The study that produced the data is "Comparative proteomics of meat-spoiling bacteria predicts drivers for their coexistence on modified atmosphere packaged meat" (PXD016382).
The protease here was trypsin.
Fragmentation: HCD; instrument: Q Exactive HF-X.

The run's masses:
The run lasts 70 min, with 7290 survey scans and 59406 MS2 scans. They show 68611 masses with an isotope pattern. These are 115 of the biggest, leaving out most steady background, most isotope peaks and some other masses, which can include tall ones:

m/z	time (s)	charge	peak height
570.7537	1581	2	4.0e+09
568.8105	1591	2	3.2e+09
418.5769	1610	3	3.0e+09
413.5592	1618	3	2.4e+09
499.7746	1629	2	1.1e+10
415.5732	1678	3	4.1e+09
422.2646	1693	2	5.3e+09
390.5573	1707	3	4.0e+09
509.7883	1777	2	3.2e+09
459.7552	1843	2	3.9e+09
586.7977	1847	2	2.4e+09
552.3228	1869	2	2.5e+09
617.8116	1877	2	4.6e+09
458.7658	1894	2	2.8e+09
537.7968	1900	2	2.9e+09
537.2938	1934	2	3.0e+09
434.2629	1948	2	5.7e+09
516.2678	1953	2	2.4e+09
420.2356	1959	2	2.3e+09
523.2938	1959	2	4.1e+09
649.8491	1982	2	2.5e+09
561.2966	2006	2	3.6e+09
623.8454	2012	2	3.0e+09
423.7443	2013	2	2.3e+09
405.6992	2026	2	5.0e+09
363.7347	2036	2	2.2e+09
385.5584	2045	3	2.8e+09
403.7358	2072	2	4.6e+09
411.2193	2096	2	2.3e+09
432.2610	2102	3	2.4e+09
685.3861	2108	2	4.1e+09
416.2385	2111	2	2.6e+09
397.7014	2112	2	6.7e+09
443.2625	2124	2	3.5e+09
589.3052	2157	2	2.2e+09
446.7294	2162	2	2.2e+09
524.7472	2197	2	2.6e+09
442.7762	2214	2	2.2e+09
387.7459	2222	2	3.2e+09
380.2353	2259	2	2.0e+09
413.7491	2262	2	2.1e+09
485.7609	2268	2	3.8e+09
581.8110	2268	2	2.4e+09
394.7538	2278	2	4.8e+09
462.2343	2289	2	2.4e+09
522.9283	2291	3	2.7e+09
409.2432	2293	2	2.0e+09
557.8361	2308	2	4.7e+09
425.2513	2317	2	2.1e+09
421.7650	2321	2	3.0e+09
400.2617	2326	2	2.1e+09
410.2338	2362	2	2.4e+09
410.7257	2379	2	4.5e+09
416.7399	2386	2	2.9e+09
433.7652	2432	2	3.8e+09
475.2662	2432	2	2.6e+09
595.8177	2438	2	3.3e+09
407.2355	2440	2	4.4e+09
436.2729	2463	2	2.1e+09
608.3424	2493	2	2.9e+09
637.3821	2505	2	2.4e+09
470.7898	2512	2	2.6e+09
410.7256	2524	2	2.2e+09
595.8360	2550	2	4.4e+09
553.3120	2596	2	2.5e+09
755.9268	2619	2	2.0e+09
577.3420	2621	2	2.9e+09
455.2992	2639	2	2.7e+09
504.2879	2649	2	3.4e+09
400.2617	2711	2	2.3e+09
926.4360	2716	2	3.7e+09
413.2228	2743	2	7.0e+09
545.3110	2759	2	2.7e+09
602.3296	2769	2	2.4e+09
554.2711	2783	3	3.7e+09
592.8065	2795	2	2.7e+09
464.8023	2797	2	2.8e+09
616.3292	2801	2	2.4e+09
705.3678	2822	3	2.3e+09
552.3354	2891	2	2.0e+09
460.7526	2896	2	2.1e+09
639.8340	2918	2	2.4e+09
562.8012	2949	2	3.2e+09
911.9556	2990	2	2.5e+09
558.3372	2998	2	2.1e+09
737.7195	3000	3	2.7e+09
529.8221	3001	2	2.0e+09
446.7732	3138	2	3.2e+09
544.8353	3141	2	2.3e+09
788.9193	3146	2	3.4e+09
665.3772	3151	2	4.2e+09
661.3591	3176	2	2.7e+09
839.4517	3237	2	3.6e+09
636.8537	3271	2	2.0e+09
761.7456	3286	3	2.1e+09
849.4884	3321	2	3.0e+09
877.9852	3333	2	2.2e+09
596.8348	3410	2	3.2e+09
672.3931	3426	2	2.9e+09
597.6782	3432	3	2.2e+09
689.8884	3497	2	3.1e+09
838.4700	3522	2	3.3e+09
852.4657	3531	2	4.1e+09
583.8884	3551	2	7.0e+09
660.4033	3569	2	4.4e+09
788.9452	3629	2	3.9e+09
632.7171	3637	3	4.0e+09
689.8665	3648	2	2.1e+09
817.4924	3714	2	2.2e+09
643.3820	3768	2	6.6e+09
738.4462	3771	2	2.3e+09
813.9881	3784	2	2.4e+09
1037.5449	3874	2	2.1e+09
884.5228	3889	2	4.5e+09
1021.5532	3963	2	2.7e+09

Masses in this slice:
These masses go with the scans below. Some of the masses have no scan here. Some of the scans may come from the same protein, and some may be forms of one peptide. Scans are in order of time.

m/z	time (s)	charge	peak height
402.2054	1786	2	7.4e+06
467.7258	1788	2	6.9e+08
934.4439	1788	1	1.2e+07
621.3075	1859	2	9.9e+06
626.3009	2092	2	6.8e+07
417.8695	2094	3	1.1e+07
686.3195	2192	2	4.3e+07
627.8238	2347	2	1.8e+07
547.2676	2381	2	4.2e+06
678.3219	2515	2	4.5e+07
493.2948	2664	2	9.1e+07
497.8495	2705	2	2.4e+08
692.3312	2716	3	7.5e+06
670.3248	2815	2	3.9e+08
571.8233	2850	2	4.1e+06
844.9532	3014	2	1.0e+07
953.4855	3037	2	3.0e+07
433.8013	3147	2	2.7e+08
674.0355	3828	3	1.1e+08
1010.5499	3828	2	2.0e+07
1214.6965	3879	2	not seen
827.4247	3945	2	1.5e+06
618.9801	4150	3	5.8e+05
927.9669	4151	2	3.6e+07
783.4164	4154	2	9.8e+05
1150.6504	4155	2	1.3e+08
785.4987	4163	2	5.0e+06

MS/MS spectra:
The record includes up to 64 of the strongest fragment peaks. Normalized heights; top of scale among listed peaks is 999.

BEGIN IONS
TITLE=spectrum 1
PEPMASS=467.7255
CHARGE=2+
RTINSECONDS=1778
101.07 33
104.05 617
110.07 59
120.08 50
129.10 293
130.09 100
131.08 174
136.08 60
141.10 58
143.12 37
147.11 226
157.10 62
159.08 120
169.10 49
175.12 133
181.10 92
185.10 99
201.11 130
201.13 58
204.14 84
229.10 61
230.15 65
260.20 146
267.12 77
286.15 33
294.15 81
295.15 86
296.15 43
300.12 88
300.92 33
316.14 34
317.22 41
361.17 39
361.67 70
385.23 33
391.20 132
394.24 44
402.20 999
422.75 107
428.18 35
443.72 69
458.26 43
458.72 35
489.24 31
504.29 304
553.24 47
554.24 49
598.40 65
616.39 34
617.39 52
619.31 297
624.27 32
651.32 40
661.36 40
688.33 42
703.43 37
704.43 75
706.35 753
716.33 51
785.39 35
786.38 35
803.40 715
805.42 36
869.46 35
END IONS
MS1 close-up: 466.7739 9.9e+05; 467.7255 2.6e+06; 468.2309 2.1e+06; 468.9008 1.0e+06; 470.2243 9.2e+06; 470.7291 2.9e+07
Interpretation: MPSDISER
Assignment confidence: very strong
Source protein: Uracil phosphoribosyltransferase (upp, A0A2X0SG18)
Ion assignments: imm M at 104.05, int(PS-CO) at 157.10, y1 at 175.12, int(PS) at 185.10, a2 at 201.11, int(IS) at 201.13, b2 at 229.10, int(PSD) at 300.12, b3 at 316.14, y3 at 391.20, y7++ at 402.20, precursor-H2O++ at 458.72, y4 at 504.29, y5 at 619.31, y6-H2O at 688.33, y6 at 706.35, y7-H2O at 785.39, y7-NH3 at 786.38, y7 at 803.40

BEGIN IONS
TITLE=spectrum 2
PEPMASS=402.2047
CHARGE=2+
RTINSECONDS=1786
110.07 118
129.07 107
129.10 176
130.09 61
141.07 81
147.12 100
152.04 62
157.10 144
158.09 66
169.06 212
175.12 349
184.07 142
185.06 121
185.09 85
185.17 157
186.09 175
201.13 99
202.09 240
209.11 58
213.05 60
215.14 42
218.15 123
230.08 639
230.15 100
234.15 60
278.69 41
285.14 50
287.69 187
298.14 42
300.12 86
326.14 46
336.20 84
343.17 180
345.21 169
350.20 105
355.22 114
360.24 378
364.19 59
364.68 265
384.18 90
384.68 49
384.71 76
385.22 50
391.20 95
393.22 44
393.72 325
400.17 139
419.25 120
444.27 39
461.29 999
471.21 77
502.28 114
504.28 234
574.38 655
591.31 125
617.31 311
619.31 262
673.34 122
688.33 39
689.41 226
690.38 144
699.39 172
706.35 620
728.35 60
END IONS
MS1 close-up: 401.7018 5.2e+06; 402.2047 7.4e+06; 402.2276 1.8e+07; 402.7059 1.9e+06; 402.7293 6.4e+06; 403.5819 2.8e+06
Against scan 1, this peptide measures about 131.04 Da lighter. Recurring here: scan 1's y1, y3, y4, y5 and y6. Shifted by that mass: that scan's b3 to 185.09 (b2 here).
Interpretation: PSDISER
Assignment confidence: very strong
Source protein: Uracil phosphoribosyltransferase (upp, A0A2X0SG18)
Ion assignments: a2 at 157.10, y1-NH3 at 158.09, y1 at 175.12, b2 at 185.09, b3 at 300.12, y3 at 391.20, y4 at 504.28, y5 at 619.31, y6-H2O at 688.33, y6 at 706.35

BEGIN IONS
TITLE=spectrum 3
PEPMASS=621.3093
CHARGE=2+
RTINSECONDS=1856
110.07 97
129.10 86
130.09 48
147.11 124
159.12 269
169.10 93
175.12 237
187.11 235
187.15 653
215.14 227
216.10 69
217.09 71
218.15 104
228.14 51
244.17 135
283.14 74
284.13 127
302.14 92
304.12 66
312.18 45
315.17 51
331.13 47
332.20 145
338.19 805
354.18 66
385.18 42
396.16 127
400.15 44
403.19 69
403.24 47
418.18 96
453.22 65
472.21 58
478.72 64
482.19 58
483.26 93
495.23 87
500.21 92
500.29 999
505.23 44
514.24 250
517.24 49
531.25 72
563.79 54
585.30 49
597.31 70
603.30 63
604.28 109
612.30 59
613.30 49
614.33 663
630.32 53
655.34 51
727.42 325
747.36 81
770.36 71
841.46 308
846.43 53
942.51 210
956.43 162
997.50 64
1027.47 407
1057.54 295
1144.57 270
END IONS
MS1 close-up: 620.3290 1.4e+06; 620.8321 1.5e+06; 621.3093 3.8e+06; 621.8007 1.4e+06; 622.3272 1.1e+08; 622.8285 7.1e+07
Interpretation: TIAGEDNTQHR
Assignment confidence: very strong
Source protein: Peptidase M42 (CNY62_03015, A0A1D2L5S7)
Ion assignments: imm H at 110.07, y1 at 175.12, a2 at 187.15, b2 at 215.14, y2 at 312.18, int(DNT) at 331.13, y8++ at 478.72, y9-H2O++ at 505.23, y9++ at 514.24, precursor-H2O++ at 612.30, y5 at 655.34, y6 at 770.36, y8 at 956.43, y9 at 1027.47

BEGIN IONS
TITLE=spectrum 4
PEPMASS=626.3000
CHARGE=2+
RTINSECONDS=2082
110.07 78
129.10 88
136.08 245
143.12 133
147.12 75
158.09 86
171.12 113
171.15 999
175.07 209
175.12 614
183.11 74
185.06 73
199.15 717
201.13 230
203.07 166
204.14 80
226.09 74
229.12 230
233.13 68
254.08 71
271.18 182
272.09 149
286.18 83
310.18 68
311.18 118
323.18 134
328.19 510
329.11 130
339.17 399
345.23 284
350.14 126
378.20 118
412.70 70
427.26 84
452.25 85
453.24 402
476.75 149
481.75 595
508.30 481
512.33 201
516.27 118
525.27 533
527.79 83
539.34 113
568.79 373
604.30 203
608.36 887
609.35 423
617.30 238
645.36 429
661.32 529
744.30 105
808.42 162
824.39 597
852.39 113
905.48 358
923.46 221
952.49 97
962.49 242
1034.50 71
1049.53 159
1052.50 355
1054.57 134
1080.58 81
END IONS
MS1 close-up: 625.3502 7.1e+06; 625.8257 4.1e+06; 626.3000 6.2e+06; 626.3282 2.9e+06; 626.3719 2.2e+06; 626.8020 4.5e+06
Interpretation: DSSGPYHYGLR
Assignment confidence: very strong
Source protein: Peptidase M42 (CNY62_03015, A0A1D2L5S7)
Ion assignments: imm H at 110.07, imm Y at 136.08, int(GL-CO) at 143.12, y1-NH3 at 158.09, int(GL) at 171.12, a2 at 175.07, y1 at 175.12, b2-H2O at 185.06, b2 at 203.07, y2-NH3 at 271.18, b3-H2O at 272.09, y5++ at 323.18, b4-H2O at 329.11, y3 at 345.23, y7++ at 453.24, y8++ at 481.75, y4 at 508.30, y9-H2O++ at 516.27, y9++ at 525.27, y10++ at 568.79, precursor-H2O++ at 617.30, y5 at 645.36, b7 at 744.30, y6 at 808.42, y7 at 905.48, y8 at 962.49, y9 at 1049.53
Likely interfering peptide: VVEVYGPESSGK, charge 2, m/z 625.83; its peaks: y1 at 147.12, b2 at 199.15, y2 at 204.14, b3 at 328.19, y4 at 378.20, b4 at 427.26, y6 at 604.30, y7 at 661.32, y8 at 824.39, y9 at 923.46, y10 at 1052.50

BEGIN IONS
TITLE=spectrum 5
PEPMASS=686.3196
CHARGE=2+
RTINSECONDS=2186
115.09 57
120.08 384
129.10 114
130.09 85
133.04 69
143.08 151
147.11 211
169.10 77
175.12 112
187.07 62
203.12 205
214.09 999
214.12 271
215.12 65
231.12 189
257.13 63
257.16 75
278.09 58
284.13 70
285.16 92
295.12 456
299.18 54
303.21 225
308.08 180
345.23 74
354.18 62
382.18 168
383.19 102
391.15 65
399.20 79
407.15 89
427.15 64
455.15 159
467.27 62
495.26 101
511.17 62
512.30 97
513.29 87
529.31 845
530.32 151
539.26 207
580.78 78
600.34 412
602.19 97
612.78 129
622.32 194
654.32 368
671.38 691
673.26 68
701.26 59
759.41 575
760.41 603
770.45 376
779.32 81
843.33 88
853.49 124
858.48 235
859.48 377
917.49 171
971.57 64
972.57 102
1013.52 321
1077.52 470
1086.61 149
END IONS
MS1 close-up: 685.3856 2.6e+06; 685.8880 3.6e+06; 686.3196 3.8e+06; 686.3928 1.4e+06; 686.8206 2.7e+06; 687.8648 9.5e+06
Interpretation: FM(ox)C(cam)M(ox)VAAPEGVK
Assignment confidence: very strong
Source protein: Uracil phosphoribosyltransferase (upp, A0A2X0SG18)
Ion assignments: imm F at 120.08, y1-H2O at 129.10, y1-NH3 at 130.09, imm C(cam) at 133.04, y1 at 147.11, b2-CH4SO at 231.12, int(PEG) at 284.13, b2 at 295.12, y3 at 303.21, int(C(cam)M(ox)V) at 407.15, a3 at 427.15, b3 at 455.15, y5 at 529.31, y10++ at 539.26, y11-CH4SO++ at 580.78, y6 at 600.34, b4 at 602.19, y11++ at 612.78, precursor-CH4SO++ at 654.32, y7 at 671.38, a5 at 673.26, b5 at 701.26, y8 at 770.45, b7 at 843.33, y9-CH4SO at 853.49, y9 at 917.49, y10-CH4SO at 1013.52, y10 at 1077.52

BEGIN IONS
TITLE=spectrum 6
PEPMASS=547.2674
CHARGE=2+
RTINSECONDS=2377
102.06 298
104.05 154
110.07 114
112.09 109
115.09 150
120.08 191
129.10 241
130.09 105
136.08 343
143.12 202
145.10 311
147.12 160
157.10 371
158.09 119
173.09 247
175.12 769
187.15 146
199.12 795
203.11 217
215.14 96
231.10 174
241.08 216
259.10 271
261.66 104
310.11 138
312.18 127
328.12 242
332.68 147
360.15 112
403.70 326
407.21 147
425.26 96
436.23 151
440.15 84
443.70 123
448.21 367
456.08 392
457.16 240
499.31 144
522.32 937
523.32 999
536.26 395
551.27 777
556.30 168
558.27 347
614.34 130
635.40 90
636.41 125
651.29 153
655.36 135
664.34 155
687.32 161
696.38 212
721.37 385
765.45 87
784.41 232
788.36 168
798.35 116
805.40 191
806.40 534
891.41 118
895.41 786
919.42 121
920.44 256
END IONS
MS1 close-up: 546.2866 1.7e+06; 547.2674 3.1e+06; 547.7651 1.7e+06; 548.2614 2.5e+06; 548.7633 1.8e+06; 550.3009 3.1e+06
Interpretation: (ac)-RPFDETMR
Assignment confidence: very strong
Source protein: UPF0297 protein BTBSAS_110044 (yrzL, A0A2X0QDE3)
Ion assignments: imm E at 102.06, imm M at 104.05, imm R-NH3 at 112.09, imm F at 120.08, y1-NH3 at 158.09, y1 at 175.12, b1 at 199.12, y3 at 407.21, y7++ at 448.21, y4 at 536.26, b4 at 558.27, y5 at 651.29, b5 at 687.32, b6 at 788.36, y6 at 798.35, a7 at 891.41, y7 at 895.41, b7 at 919.42

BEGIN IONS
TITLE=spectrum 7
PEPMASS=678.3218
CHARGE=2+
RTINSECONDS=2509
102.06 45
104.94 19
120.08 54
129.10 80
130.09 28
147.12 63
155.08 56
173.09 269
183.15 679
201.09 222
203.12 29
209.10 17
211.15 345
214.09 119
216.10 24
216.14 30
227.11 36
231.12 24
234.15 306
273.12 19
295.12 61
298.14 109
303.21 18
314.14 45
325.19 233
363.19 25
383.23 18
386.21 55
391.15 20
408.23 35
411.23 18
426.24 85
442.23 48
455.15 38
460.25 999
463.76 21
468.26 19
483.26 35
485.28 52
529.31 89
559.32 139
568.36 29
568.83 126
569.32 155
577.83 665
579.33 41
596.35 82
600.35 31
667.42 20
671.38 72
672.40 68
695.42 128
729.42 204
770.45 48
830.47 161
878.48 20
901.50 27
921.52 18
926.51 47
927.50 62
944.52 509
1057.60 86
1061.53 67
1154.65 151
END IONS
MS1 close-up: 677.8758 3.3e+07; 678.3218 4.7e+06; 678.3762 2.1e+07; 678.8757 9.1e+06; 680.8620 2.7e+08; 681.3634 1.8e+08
Against scan 5, this peptide measures about 16.00 Da lighter. Recurring here: that scan's b2, b3, y1, y3, y5, y6, y7 and y8. Shifted by that mass: that scan's y9 to 901.50, y10 to 1061.53.
Interpretation: FM(ox)C(cam)MVAAPEGVK
Assignment confidence: strong
Source protein: Uracil phosphoribosyltransferase (upp, A0A2X0SG18)
Ion assignments: imm E at 102.06, imm F at 120.08, y1-H2O at 129.10, y1-NH3 at 130.09, y1 at 147.12, b2-CH4SO at 231.12, b2 at 295.12, y3 at 303.21, b3-CH4SO at 391.15, b3 at 455.15, y5 at 529.31, y6 at 600.35, y7 at 671.38, y8 at 770.45, y9 at 901.50, y10 at 1061.53
Likely interfering peptide: AEPINTGLVPESK, charge 2, m/z 677.88; its peaks: b2 at 201.09, y2 at 234.15, b3 at 298.14, y3 at 363.19, b4 at 411.23, y4 at 460.25, y5 at 559.32, y6 at 672.40, y7 at 729.42, y8 at 830.47, y9 at 944.52, y10 at 1057.60, y11 at 1154.65

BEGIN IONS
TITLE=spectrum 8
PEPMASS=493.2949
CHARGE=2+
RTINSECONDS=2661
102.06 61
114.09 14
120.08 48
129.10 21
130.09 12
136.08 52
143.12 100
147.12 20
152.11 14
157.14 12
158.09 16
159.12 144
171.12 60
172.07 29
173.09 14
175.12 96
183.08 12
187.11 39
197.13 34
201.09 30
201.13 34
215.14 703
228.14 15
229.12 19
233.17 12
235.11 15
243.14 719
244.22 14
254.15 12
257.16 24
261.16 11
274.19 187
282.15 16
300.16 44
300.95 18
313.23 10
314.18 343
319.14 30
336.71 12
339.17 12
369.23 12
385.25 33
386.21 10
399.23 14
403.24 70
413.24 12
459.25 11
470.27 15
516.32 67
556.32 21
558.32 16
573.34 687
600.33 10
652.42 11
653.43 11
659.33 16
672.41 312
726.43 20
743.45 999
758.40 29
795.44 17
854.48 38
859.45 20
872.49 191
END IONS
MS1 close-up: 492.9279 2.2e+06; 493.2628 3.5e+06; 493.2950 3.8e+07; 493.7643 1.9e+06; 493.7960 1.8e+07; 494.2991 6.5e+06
Interpretation: LEAVGLEVR
Assignment confidence: very strong
Source protein: Peptidase M42 (CNY62_03015, A0A1D2L5S7)
Ion assignments: imm E at 102.06, int(AV-CO) at 143.12, y1-NH3 at 158.09, int(AV) at 171.12, int(EA-CO) at 173.09, y1 at 175.12, int(EA-H2O) at 183.08, int(EA) at 201.09, a2 at 215.14, int(AVG) at 228.14, b2 at 243.14, y2-NH3 at 257.16, y2 at 274.19, b3 at 314.18, y6++ at 336.71, y3-NH3 at 386.21, int(VGLE) at 399.23, y3 at 403.24, b4 at 413.24, b5 at 470.27, y4 at 516.32, y5-NH3 at 556.32, y5 at 573.34, y6 at 672.41, y7-NH3 at 726.43, y7 at 743.45, y8-H2O at 854.48, y8 at 872.49
Likely interfering peptide: DLAEVFHR, charge 2, m/z 493.76; its peaks: b2 at 229.12, b3 at 300.16, y3 at 459.25, y4 at 558.32, y6 at 758.40

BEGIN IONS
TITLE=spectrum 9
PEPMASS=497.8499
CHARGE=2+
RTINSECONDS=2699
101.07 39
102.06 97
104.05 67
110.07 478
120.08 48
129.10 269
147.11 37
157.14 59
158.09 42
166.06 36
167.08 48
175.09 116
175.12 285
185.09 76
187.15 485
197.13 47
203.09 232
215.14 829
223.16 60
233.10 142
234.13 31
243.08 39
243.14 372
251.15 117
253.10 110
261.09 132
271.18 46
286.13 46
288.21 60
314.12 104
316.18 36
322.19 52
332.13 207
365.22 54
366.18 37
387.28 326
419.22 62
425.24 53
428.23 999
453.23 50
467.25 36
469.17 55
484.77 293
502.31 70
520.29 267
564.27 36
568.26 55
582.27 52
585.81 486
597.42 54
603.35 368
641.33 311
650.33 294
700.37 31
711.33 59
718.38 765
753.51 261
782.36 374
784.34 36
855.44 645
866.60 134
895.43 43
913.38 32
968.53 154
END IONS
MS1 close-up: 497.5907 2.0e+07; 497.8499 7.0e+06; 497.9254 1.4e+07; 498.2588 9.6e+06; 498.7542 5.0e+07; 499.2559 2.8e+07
Interpretation: KLGVVPILR
Assignment confidence: strong
Source protein: Uracil phosphoribosyltransferase (upp, A0A2X0SG18)
Ion assignments: y1-NH3 at 158.09, y1 at 175.12, y2-NH3 at 271.18, y2 at 288.21, y5 at 597.42, y7 at 753.51, y8 at 866.60

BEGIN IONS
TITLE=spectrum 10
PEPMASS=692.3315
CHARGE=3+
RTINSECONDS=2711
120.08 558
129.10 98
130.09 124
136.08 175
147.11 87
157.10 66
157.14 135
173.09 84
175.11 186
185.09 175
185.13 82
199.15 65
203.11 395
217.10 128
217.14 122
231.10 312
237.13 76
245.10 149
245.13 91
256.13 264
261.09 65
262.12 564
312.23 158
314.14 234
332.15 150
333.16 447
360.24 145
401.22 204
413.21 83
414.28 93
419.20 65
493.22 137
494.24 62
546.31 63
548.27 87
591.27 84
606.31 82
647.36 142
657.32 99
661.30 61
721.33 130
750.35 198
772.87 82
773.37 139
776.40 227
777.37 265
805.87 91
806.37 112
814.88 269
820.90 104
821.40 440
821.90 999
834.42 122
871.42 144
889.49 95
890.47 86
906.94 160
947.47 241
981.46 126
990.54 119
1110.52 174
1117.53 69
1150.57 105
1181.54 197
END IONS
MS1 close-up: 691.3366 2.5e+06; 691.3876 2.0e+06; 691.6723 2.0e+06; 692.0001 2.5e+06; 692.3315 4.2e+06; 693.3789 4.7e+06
Interpretation: FNAIEGEYC(cam)TIETADGRK as its M+1 isotope
Assignment confidence: very strong
Source protein: Peptidase M42 (CNY62_03015, A0A1D2L5S7)
Ion assignments: imm F at 120.08, y1-H2O at 129.10, y1-NH3 at 130.09, imm Y at 136.08, y1 at 147.11, b2-NH3 at 245.10, b2 at 262.12, b3 at 333.16, y3 at 360.24, y6 at 647.36, y11++ at 657.32, y13++ at 750.35, y7 at 776.40, y14-H2O++ at 805.87, y14-NH3++ at 806.37, y14++ at 814.88, y15++ at 871.42, y8 at 889.49, y16++ at 906.94, y9 at 990.54, y10 at 1150.57

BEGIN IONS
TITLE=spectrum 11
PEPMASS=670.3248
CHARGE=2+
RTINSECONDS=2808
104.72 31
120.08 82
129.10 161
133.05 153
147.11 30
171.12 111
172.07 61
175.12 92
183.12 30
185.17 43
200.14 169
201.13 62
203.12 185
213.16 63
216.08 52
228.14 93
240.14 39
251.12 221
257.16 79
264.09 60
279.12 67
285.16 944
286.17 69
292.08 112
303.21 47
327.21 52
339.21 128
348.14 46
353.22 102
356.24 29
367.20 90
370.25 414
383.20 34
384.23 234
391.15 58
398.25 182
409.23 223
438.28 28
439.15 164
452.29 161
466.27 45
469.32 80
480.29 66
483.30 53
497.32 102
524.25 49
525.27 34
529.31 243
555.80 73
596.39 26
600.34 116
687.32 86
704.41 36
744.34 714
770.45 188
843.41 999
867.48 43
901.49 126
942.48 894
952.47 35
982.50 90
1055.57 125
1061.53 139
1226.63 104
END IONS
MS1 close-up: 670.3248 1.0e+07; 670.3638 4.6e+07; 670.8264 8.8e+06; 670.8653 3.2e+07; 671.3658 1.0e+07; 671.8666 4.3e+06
Against scan 7, this peptide measures about 15.99 Da lighter. Recurring here: that scan's y1, y3, y5, y6, y8, y9 and y10. Shifted by that mass: scan 7's b2 to 279.12, b3 to 439.15.
Interpretation: FMC(cam)MVAAPEGVK
Assignment confidence: very strong
Source protein: Uracil phosphoribosyltransferase (upp, A0A2X0SG18)
Ion assignments: imm F at 120.08, y1-H2O at 129.10, imm C(cam) at 133.05, y1 at 147.11, a2 at 251.12, b2 at 279.12, y3 at 303.21, b3 at 439.15, y5 at 529.31, y6 at 600.34, y8 at 770.45, y9 at 901.49, y10 at 1061.53
Likely interfering peptide: IGNIVVGYDYAR, charge 2, m/z 670.36; its peaks: b2 at 171.12, y1 at 175.12, b3 at 285.16, b4 at 398.25, y3 at 409.23, b5 at 497.32, y4 at 524.25, b6 at 596.39, y5 at 687.32, y6 at 744.34, y7 at 843.41, y8 at 942.48, y9 at 1055.57, y11 at 1226.63

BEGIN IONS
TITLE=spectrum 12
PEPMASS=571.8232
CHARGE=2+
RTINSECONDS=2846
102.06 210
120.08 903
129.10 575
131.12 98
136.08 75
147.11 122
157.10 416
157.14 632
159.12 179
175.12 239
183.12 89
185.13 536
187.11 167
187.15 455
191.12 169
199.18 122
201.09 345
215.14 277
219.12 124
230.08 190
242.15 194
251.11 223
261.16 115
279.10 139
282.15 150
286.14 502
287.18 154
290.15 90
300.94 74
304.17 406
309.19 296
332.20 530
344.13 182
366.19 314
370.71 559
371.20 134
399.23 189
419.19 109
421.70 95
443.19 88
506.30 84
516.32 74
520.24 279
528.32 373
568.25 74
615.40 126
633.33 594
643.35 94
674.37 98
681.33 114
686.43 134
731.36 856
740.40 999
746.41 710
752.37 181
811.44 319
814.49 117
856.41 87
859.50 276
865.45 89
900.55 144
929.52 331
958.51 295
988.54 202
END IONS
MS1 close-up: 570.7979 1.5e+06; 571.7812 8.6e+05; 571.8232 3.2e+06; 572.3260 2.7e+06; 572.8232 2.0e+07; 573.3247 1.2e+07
Interpretation: ALFAPDGPLNK
Assignment confidence: very strong
Source protein: L-lactate permease (lctP, A0A2X0QCT8)
Ion assignments: imm F at 120.08, y1-H2O at 129.10, y1 at 147.11, a2 at 157.14, b2 at 185.13, y2 at 261.16, b3 at 332.20, y7++ at 370.71, y5 at 528.32, y6 at 643.35, y7 at 740.40, y8 at 811.44, y9 at 958.51
Likely interfering peptide: DYLAIYDDR, charge 2, m/z 572.28; its peaks: y1 at 175.12, b2 at 279.10, y2 at 290.15, y4 at 568.25, y5 at 681.33, y6 at 752.37, y7 at 865.45

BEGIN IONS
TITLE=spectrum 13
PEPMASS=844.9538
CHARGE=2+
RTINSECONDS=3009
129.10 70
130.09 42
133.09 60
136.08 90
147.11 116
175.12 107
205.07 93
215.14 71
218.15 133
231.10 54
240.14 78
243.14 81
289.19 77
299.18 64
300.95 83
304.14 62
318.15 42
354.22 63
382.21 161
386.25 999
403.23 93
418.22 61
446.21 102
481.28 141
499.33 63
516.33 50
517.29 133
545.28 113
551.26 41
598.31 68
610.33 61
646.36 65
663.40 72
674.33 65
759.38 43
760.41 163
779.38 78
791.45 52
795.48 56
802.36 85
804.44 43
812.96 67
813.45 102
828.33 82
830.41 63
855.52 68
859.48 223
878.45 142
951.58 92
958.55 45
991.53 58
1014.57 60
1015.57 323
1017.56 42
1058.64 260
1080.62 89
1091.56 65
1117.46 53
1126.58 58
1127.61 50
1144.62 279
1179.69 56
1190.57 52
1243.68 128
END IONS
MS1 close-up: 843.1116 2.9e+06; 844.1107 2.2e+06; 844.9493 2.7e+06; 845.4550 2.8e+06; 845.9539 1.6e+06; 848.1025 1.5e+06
Interpretation: AGLGM(ox)VEGVVNM(ox)IPAAK
Assignment confidence: very strong
Source protein: Uracil phosphoribosyltransferase (upp, A0A2X0SG18)
Ion assignments: y1-H2O at 129.10, y1-NH3 at 130.09, y1 at 147.11, int(GM(ox)) at 205.07, y2 at 218.15, int(PAA) at 240.14, y3 at 289.19, b4 at 299.18, int(GM(ox)V) at 304.14, int(LGM(ox)) at 318.15, b5-CH4SO at 382.21, y4 at 386.25, a5 at 418.22, b5 at 446.21, b6-CH4SO at 481.28, y5 at 499.33, a6 at 517.29, b6 at 545.28, b7-CH4SO at 610.33, y6 at 646.36, b7 at 674.33, y7 at 760.41, y8-CH4SO at 795.48, precursor-CH4SO++ at 812.96, precursor-CH4SO++ 13C at 813.45, b9 at 830.41, y8 at 859.48, y9 at 958.55, y10 at 1015.57, y11-CH4SO at 1080.62, y11 at 1144.62, y12-CH4SO at 1179.69, b12 at 1190.57, y12 at 1243.68

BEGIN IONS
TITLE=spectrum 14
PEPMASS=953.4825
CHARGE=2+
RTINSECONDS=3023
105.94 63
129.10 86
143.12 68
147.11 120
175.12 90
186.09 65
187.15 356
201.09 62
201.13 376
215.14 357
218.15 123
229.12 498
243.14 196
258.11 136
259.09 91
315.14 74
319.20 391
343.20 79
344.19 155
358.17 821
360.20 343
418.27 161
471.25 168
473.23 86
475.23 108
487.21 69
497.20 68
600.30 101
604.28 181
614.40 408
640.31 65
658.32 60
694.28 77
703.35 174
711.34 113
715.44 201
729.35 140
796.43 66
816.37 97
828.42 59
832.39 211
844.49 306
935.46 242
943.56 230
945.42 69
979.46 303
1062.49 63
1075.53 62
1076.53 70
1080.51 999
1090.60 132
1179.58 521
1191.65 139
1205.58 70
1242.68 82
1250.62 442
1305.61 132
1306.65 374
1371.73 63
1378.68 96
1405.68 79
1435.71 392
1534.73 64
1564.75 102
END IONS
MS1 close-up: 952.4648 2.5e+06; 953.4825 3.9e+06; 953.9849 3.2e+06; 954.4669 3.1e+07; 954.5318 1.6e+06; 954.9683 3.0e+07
Interpretation: DLELEDTM(ox)VETPVVTAK
Assignment confidence: very strong
Source protein: Uracil phosphoribosyltransferase (upp, A0A2X0SG18)
Ion assignments: y1-H2O at 129.10, y1 at 147.11, a2 at 201.13, y2 at 218.15, b2 at 229.12, y3 at 319.20, b3 at 358.17, y4 at 418.27, b4 at 471.25, int(ELED) at 487.21, b5 at 600.30, y6 at 614.40, y7 at 715.44, b7 at 816.37, y8 at 844.49, y9 at 943.56, y10 at 1090.60, y11 at 1191.65, y12-CH4SO at 1242.68, y13-CH4SO at 1371.73, y13 at 1435.71
Likely interfering peptide: TLEEGQAVTFEVEDGQR, charge 2, m/z 954.47; its peaks: y1 at 175.12, b2 at 215.14, b3 at 344.19, y3 at 360.20, b4 at 473.23, y4 at 475.23, y5 at 604.28, y6 at 703.35, b7 at 729.35, b8 at 828.42, y7 at 832.39, y8 at 979.46, y9 at 1080.51, y10 at 1179.58, y11 at 1250.62, y12 at 1378.68, y14 at 1564.75

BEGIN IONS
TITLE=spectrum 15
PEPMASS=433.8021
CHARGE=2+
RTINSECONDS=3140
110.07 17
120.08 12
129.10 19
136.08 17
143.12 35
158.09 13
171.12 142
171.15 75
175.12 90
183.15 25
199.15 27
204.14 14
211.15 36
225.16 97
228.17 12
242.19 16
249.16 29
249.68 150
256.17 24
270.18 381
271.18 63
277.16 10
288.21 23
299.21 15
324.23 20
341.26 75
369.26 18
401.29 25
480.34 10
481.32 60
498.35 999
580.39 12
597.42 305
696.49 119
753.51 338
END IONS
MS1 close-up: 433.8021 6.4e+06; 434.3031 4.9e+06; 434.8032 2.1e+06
Compared with scan 9, the neutral mass is about 128.10 Da lighter. The peaks in common include that scan's y1, y2, y5 and y7.
Interpretation: LGVVPILR
Assignment confidence: very strong
Source protein: Uracil phosphoribosyltransferase (upp, A0A2X0SG18)
Ion assignments: a2 at 143.12, y1-NH3 at 158.09, b2 at 171.12, int(VV-CO) at 171.15, y1 at 175.12, int(PI-CO) at 183.15, int(VV) at 199.15, int(PI) at 211.15, a3 at 242.19, y4++ at 249.68, int(GVV) at 256.17, b3 at 270.18, y2-NH3 at 271.18, y2 at 288.21, y5++ at 299.21, int(PIL) at 324.23, a4 at 341.26, b4 at 369.26, y3 at 401.29, y4-H2O at 480.34, y4-NH3 at 481.32, y4 at 498.35, y5-NH3 at 580.39, y5 at 597.42, y6 at 696.49, y7 at 753.51

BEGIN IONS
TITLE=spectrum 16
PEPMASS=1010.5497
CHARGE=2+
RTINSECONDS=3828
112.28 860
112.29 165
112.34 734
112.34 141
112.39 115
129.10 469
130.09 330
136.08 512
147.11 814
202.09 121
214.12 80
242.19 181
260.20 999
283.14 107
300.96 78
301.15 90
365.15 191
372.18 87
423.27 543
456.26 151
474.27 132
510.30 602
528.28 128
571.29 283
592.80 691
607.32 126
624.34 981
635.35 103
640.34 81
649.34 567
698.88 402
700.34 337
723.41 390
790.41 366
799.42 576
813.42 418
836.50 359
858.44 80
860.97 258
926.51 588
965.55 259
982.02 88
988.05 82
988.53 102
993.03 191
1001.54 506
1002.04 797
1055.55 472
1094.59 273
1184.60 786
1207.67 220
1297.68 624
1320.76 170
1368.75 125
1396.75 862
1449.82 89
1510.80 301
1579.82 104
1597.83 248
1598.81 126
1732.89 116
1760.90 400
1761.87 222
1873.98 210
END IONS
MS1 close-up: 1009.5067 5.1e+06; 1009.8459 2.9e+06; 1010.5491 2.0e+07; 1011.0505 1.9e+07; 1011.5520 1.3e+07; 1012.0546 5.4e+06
Interpretation: GLERDEIIEELVNSYLK
Assignment confidence: very strong
Source protein: UPF0297 protein BTBSAS_110044 (yrzL, A0A2X0QDE3)
Ion assignments: y1-H2O at 129.10, y1-NH3 at 130.09, imm Y at 136.08, y1 at 147.11, int(NS) at 202.09, int(VN) at 214.12, y2-H2O at 242.19, y2 at 260.20, int(VNS-H2O) at 283.14, int(VNS) at 301.15, int(NSY) at 365.15, int(IEE) at 372.18, y3 at 423.27, b4 at 456.26, y8-H2O++ at 474.27, y4 at 510.30, b9++ at 528.28, b5 at 571.29, b10++ at 592.80, y5-NH3 at 607.32, y5 at 624.34, b11-H2O++ at 640.34, b11++ at 649.34, b12++ at 698.88, b6 at 700.34, y6 at 723.41, b14-H2O++ at 790.41, b14++ at 799.42, b7 at 813.42, y7 at 836.50, y14++ at 860.97, b8 at 926.51, y8 at 965.55, precursor-H2O++ at 1001.54, precursor-NH3++ at 1002.04, b9 at 1055.55, y9 at 1094.59, b10 at 1184.60, y10 at 1207.67, b11 at 1297.68, y11 at 1320.76, a12 at 1368.75, b12 at 1396.75, b13 at 1510.80, b14-H2O at 1579.82, b14 at 1597.83, a15 at 1732.89, b15 at 1760.90, b16 at 1873.98

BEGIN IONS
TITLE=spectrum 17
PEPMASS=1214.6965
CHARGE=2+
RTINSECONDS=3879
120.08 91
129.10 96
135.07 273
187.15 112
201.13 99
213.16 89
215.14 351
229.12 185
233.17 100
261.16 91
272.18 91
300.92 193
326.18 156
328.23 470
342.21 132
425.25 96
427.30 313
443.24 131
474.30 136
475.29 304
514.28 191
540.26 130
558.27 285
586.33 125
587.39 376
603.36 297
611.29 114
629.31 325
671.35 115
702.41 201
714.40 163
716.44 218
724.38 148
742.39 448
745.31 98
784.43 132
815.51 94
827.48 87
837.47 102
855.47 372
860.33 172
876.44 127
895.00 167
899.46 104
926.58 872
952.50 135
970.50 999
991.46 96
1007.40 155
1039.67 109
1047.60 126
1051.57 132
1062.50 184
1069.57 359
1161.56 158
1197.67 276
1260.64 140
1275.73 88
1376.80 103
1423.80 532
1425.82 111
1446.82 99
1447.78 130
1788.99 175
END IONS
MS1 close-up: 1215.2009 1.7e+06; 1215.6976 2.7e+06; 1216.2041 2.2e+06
Interpretation: TLIVVDPMLATGGSAILAMDALKK
Assignment confidence: weak
Source protein: Uracil phosphoribosyltransferase (upp, A0A2X0SG18), if the peptide is right
Ion assignments: a2 at 187.15, b2 at 215.14, b3 at 328.23, y15 at 1446.82

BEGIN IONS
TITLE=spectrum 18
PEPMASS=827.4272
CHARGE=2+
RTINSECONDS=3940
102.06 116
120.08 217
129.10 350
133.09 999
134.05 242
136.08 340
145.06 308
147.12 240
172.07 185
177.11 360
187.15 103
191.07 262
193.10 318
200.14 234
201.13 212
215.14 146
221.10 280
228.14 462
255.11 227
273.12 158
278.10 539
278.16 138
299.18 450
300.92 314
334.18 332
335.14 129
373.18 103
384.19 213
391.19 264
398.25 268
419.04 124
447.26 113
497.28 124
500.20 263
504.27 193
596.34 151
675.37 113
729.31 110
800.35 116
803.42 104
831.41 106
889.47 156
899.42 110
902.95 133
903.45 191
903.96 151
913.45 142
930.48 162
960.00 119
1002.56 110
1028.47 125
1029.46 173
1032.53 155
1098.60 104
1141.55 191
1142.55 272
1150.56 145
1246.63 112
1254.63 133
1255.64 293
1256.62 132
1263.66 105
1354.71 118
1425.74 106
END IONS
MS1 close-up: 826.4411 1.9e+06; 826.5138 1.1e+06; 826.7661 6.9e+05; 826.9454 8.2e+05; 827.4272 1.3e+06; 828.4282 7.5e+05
Interpretation: GYNPTGQIVGYLLSGD
Assignment confidence: very strong
Source protein: UPF0297 protein BTBSAS_110044 (yrzL, A0A2X0QDE3)
Ion assignments: y1 at 134.05, imm Y at 136.08, y2 at 191.07, a2 at 193.10, b2 at 221.10, y3 at 278.10, int(GQI) at 299.18, int(GYL) at 334.18, b3 at 335.14, y4-H2O at 373.18, int(PTGQ) at 384.19, y4 at 391.19, int(GQIV) at 398.25, int(GYLL) at 447.26, int(PTGQI) at 497.28, y5 at 504.27, a8 at 803.42, b8 at 831.41, b9-NH3 at 913.45, b9 at 930.48, b11 at 1150.56, b12-NH3 at 1246.63, b12 at 1263.66

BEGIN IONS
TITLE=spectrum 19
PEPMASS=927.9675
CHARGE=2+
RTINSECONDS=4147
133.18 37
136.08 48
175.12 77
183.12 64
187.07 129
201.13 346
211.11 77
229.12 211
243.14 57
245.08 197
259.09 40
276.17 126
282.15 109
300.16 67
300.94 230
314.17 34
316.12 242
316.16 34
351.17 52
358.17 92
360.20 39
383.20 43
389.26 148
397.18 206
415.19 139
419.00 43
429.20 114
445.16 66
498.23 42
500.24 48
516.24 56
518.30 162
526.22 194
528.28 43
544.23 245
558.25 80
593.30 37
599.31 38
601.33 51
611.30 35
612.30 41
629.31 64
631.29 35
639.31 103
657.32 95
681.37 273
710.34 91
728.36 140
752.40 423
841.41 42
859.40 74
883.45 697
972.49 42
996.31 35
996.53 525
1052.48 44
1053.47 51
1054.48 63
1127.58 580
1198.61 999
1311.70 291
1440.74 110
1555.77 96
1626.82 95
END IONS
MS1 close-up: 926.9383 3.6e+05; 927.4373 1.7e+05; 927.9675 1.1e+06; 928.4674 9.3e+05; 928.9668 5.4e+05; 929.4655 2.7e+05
Interpretation: EVADEIAMLMAYEITR
Assignment confidence: very strong
Source protein: Uracil phosphoribosyltransferase (upp, A0A2X0SG18)
Ion assignments: imm Y at 136.08, y1 at 175.12, int(AD) at 187.07, a2 at 201.13, b2-H2O at 211.11, b2 at 229.12, int(EI) at 243.14, int(DE) at 245.08, y2 at 276.17, b3-H2O at 282.15, b3 at 300.16, int(EIA) at 314.17, int(ADE) at 316.12, int(DEI) at 358.17, y3 at 389.26, b4-H2O at 397.18, b4 at 415.19, int(ADEI) at 429.20, a5 at 516.24, y4 at 518.30, b5-H2O at 526.22, b5 at 544.23, b6-H2O at 639.31, b6 at 657.32, y5 at 681.37, b7-H2O at 710.34, b7 at 728.36, y6 at 752.40, b8 at 859.40, y7 at 883.45, y8 at 996.53, y9 at 1127.58, y10 at 1198.61, y11 at 1311.70, y12 at 1440.74, y13 at 1555.77

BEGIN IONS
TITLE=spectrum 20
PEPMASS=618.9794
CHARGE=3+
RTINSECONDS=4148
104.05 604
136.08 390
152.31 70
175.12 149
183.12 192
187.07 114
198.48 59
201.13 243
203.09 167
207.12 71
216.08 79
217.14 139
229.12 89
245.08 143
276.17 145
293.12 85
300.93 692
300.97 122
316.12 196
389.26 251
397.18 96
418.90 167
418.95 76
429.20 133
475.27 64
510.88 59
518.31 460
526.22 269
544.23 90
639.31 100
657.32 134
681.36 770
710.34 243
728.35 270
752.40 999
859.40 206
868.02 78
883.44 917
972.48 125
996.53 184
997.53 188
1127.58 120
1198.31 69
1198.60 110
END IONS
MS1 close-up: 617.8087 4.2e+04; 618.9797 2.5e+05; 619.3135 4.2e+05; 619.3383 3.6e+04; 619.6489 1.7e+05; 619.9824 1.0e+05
Same neutral mass as scan 19, in a different charge state and at about the same time. The peaks in common include scan 19's y2, y3, y5, y6, y7, y8, y9 and y10.
Interpretation: EVADEIAMLMAYEITR
Assignment confidence: very strong
Source protein: Uracil phosphoribosyltransferase (upp, A0A2X0SG18)
Ion assignments: imm M at 104.05, imm Y at 136.08, y1 at 175.12, int(AD) at 187.07, a2 at 201.13, int(AM) at 203.09, b2 at 229.12, int(DE) at 245.08, y2 at 276.17, int(ADE) at 316.12, y3 at 389.26, b4-H2O at 397.18, int(ADEI) at 429.20, b5-H2O at 526.22, b5 at 544.23, b6-H2O at 639.31, b6 at 657.32, y5 at 681.36, b7-H2O at 710.34, b7 at 728.35, y6 at 752.40, b8 at 859.40, y7 at 883.44, b9 at 972.48, y8 at 996.53, y8 13C at 997.53, y9 at 1127.58, y10 at 1198.60

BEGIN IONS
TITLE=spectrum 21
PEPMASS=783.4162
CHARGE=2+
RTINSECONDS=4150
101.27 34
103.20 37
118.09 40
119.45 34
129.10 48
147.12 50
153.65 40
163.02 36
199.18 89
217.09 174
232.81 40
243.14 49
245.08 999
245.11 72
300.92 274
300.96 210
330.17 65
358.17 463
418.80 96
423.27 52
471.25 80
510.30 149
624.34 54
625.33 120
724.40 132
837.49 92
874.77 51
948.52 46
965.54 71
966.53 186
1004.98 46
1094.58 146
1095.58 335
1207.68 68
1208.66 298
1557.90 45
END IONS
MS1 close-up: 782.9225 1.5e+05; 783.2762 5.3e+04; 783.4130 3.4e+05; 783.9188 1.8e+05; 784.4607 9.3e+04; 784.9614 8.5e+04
Against scan 16, this peptide measures about 454.27 Da lighter. The peaks in common include scan 16's y1, y3 and y4.
Interpretation: DEIIEELVN(deam)SYLK
Assignment confidence: very strong
Source protein: UPF0297 protein BTBSAS_110044 (yrzL, A0A2X0QDE3)
Ion assignments: y1-H2O at 129.10, y1 at 147.12, a2 at 217.09, int(EI) at 243.14, b2 at 245.08, a3 at 330.17, b3 at 358.17, y3 at 423.27, b4 at 471.25, y4 at 510.30, y5 at 625.33, y6 at 724.40, y7 at 837.49, y8-H2O at 948.52, y8 at 966.53, y9 at 1095.58, y10 at 1208.66

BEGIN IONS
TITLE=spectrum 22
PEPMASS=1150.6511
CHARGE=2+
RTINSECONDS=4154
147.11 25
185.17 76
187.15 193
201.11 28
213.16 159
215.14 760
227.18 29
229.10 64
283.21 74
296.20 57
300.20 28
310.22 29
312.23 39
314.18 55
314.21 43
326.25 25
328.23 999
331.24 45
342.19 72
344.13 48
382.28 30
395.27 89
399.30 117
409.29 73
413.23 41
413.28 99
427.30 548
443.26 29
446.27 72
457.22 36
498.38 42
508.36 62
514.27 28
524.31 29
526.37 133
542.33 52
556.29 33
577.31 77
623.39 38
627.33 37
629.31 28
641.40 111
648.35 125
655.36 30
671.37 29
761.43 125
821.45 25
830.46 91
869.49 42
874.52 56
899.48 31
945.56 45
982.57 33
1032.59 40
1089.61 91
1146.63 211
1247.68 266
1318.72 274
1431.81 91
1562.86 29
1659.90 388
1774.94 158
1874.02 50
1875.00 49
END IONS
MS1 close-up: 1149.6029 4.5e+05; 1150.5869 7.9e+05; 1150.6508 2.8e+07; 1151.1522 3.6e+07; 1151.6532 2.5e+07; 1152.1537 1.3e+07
Interpretation: TLIVVDPMLATGGSAILAMDALK
Assignment confidence: very strong
Source protein: Uracil phosphoribosyltransferase (upp, A0A2X0SG18)
Ion assignments: y1 at 147.11, int(IV-CO) at 185.17, a2 at 187.15, int(PM-CO) at 201.11, int(IV) at 213.16, b2 at 215.14, int(LI) at 227.18, int(PM) at 229.10, b3-H2O at 310.22, int(IVV) at 312.23, int(VVD) at 314.18, y3-NH3 at 314.21, int(LIV) at 326.25, b3 at 328.23, y3 at 331.24, int(PML) at 342.19, int(DPM) at 344.13, b4-H2O at 409.29, int(PMLA) at 413.23, y4 at 446.27, int(DPML) at 457.22, a5 at 498.38, b5-H2O at 508.36, b5 at 526.37, y5 at 577.31, b6-H2O at 623.39, b6 at 641.40, y6 at 648.35, y7 at 761.43, y17-H2O++ at 821.45, y17++ at 830.46, b8 at 869.49, y8 at 874.52, y9 at 945.56, b9 at 982.57, y10 at 1032.59, y11 at 1089.61, y12 at 1146.63, y13 at 1247.68, y14 at 1318.72, y15 at 1431.81, y16 at 1562.86, y17 at 1659.90, y18 at 1774.94, y19 at 1874.02

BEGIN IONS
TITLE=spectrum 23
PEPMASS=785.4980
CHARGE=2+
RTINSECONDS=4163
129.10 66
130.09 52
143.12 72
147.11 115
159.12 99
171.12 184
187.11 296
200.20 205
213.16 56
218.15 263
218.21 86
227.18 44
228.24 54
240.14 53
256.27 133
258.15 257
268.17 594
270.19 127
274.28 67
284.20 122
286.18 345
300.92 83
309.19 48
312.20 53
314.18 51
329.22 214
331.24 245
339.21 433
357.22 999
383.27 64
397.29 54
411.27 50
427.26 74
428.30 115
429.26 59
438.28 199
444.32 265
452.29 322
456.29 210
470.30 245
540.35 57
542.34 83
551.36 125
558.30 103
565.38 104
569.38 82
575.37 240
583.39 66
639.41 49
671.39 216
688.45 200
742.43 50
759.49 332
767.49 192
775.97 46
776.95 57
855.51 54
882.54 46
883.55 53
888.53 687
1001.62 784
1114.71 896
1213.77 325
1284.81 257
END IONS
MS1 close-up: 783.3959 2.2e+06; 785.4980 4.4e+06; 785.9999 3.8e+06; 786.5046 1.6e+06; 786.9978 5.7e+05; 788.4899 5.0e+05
Interpretation: VSVAVLLEALMLLAK
Assignment confidence: very strong
Source protein: Peptidase M42 (CNY62_03015, A0A1D2L5S7)
Ion assignments: y1-H2O at 129.10, y1-NH3 at 130.09, int(VA-CO) at 143.12, y1 at 147.11, a2 at 159.12, int(VA) at 171.12, b2 at 187.11, int(VL) at 213.16, y2 at 218.15, int(LL) at 227.18, int(SVA-H2O) at 240.14, int(SVA) at 258.15, b3-H2O at 268.17, int(VAV) at 270.19, int(AVL) at 284.20, b3 at 286.18, int(LEA) at 314.18, a4 at 329.22, y3 at 331.24, b4-H2O at 339.21, b4 at 357.22, int(VAVL) at 383.27, int(AVLL) at 397.29, int(LLEA) at 427.26, a5 at 428.30, int(ALML) at 429.26, b5-H2O at 438.28, y4 at 444.32, b5 at 456.29, b6-H2O at 551.36, b6 at 569.38, y5 at 575.37, y6 at 688.45, y7 at 759.49, b9 at 882.54, y8 at 888.53, y9 at 1001.62, y10 at 1114.71, y11 at 1213.77, y12 at 1284.81

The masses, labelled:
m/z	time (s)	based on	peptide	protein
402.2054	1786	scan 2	PSDISER	upp
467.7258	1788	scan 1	MPSDISER	upp
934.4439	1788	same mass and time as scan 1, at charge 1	MPSDISER	upp
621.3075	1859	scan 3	TIAGEDNTQHR	Peptidase M42 (A0A1D2L5S7)
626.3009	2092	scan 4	DSSGPYHYGLR	Peptidase M42 (A0A1D2L5S7)
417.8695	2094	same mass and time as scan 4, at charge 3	DSSGPYHYGLR	Peptidase M42 (A0A1D2L5S7)
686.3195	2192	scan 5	FM(ox)C(cam)M(ox)VAAPEGVK	upp
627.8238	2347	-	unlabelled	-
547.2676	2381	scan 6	(ac)-RPFDETMR	yrzL
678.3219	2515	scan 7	FM(ox)C(cam)MVAAPEGVK	upp
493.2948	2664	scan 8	LEAVGLEVR	Peptidase M42 (A0A1D2L5S7)
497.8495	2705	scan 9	KLGVVPILR	upp
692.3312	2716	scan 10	FNAIEGEYC(cam)TIETADGRK as its M+1 isotope	Peptidase M42 (A0A1D2L5S7)
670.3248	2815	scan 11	FMC(cam)MVAAPEGVK	upp
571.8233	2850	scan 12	ALFAPDGPLNK	lctP
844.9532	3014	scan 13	AGLGM(ox)VEGVVNM(ox)IPAAK	upp
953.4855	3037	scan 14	DLELEDTM(ox)VETPVVTAK	upp
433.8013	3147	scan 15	LGVVPILR	upp
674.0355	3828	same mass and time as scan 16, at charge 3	GLERDEIIEELVNSYLK	yrzL
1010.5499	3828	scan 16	GLERDEIIEELVNSYLK	yrzL
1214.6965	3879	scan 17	TLIVVDPMLATGGSAILAMDALKK (uncertain)	upp, if the peptide is right
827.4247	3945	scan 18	GYNPTGQIVGYLLSGD	yrzL
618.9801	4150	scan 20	EVADEIAMLMAYEITR	upp
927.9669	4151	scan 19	EVADEIAMLMAYEITR	upp
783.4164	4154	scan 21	DEIIEELVN(deam)SYLK	yrzL
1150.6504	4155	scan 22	TLIVVDPMLATGGSAILAMDALK	upp
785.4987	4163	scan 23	VSVAVLLEALMLLAK	Peptidase M42 (A0A1D2L5S7)

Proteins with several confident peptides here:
- Scans 1, 2, 5, 7, 9, 11, 13, 14, 15, 19, 20 and 22: 9 peptides of Uracil phosphoribosyltransferase (upp, A0A2X0SG18). These scans cover residues 33-65, 73-98, 120-150 and 159-170 of its 211 residues. Scan 17 may belong here too.
- Scans 3, 4, 8, 10 and 23: 5 peptides of Peptidase M42 (CNY62_03015, A0A1D2L5S7). These scans cover residues 36-44, 54-64, 96-113, 188-202 and 261-271 of its 348 residues.
- Scans 6, 16, 18 and 21: 4 peptides of UPF0297 protein BTBSAS_110044 (yrzL, A0A2X0QDE3). These scans cover residues 3-10, 37-52 and 68-84 of its 90 residues.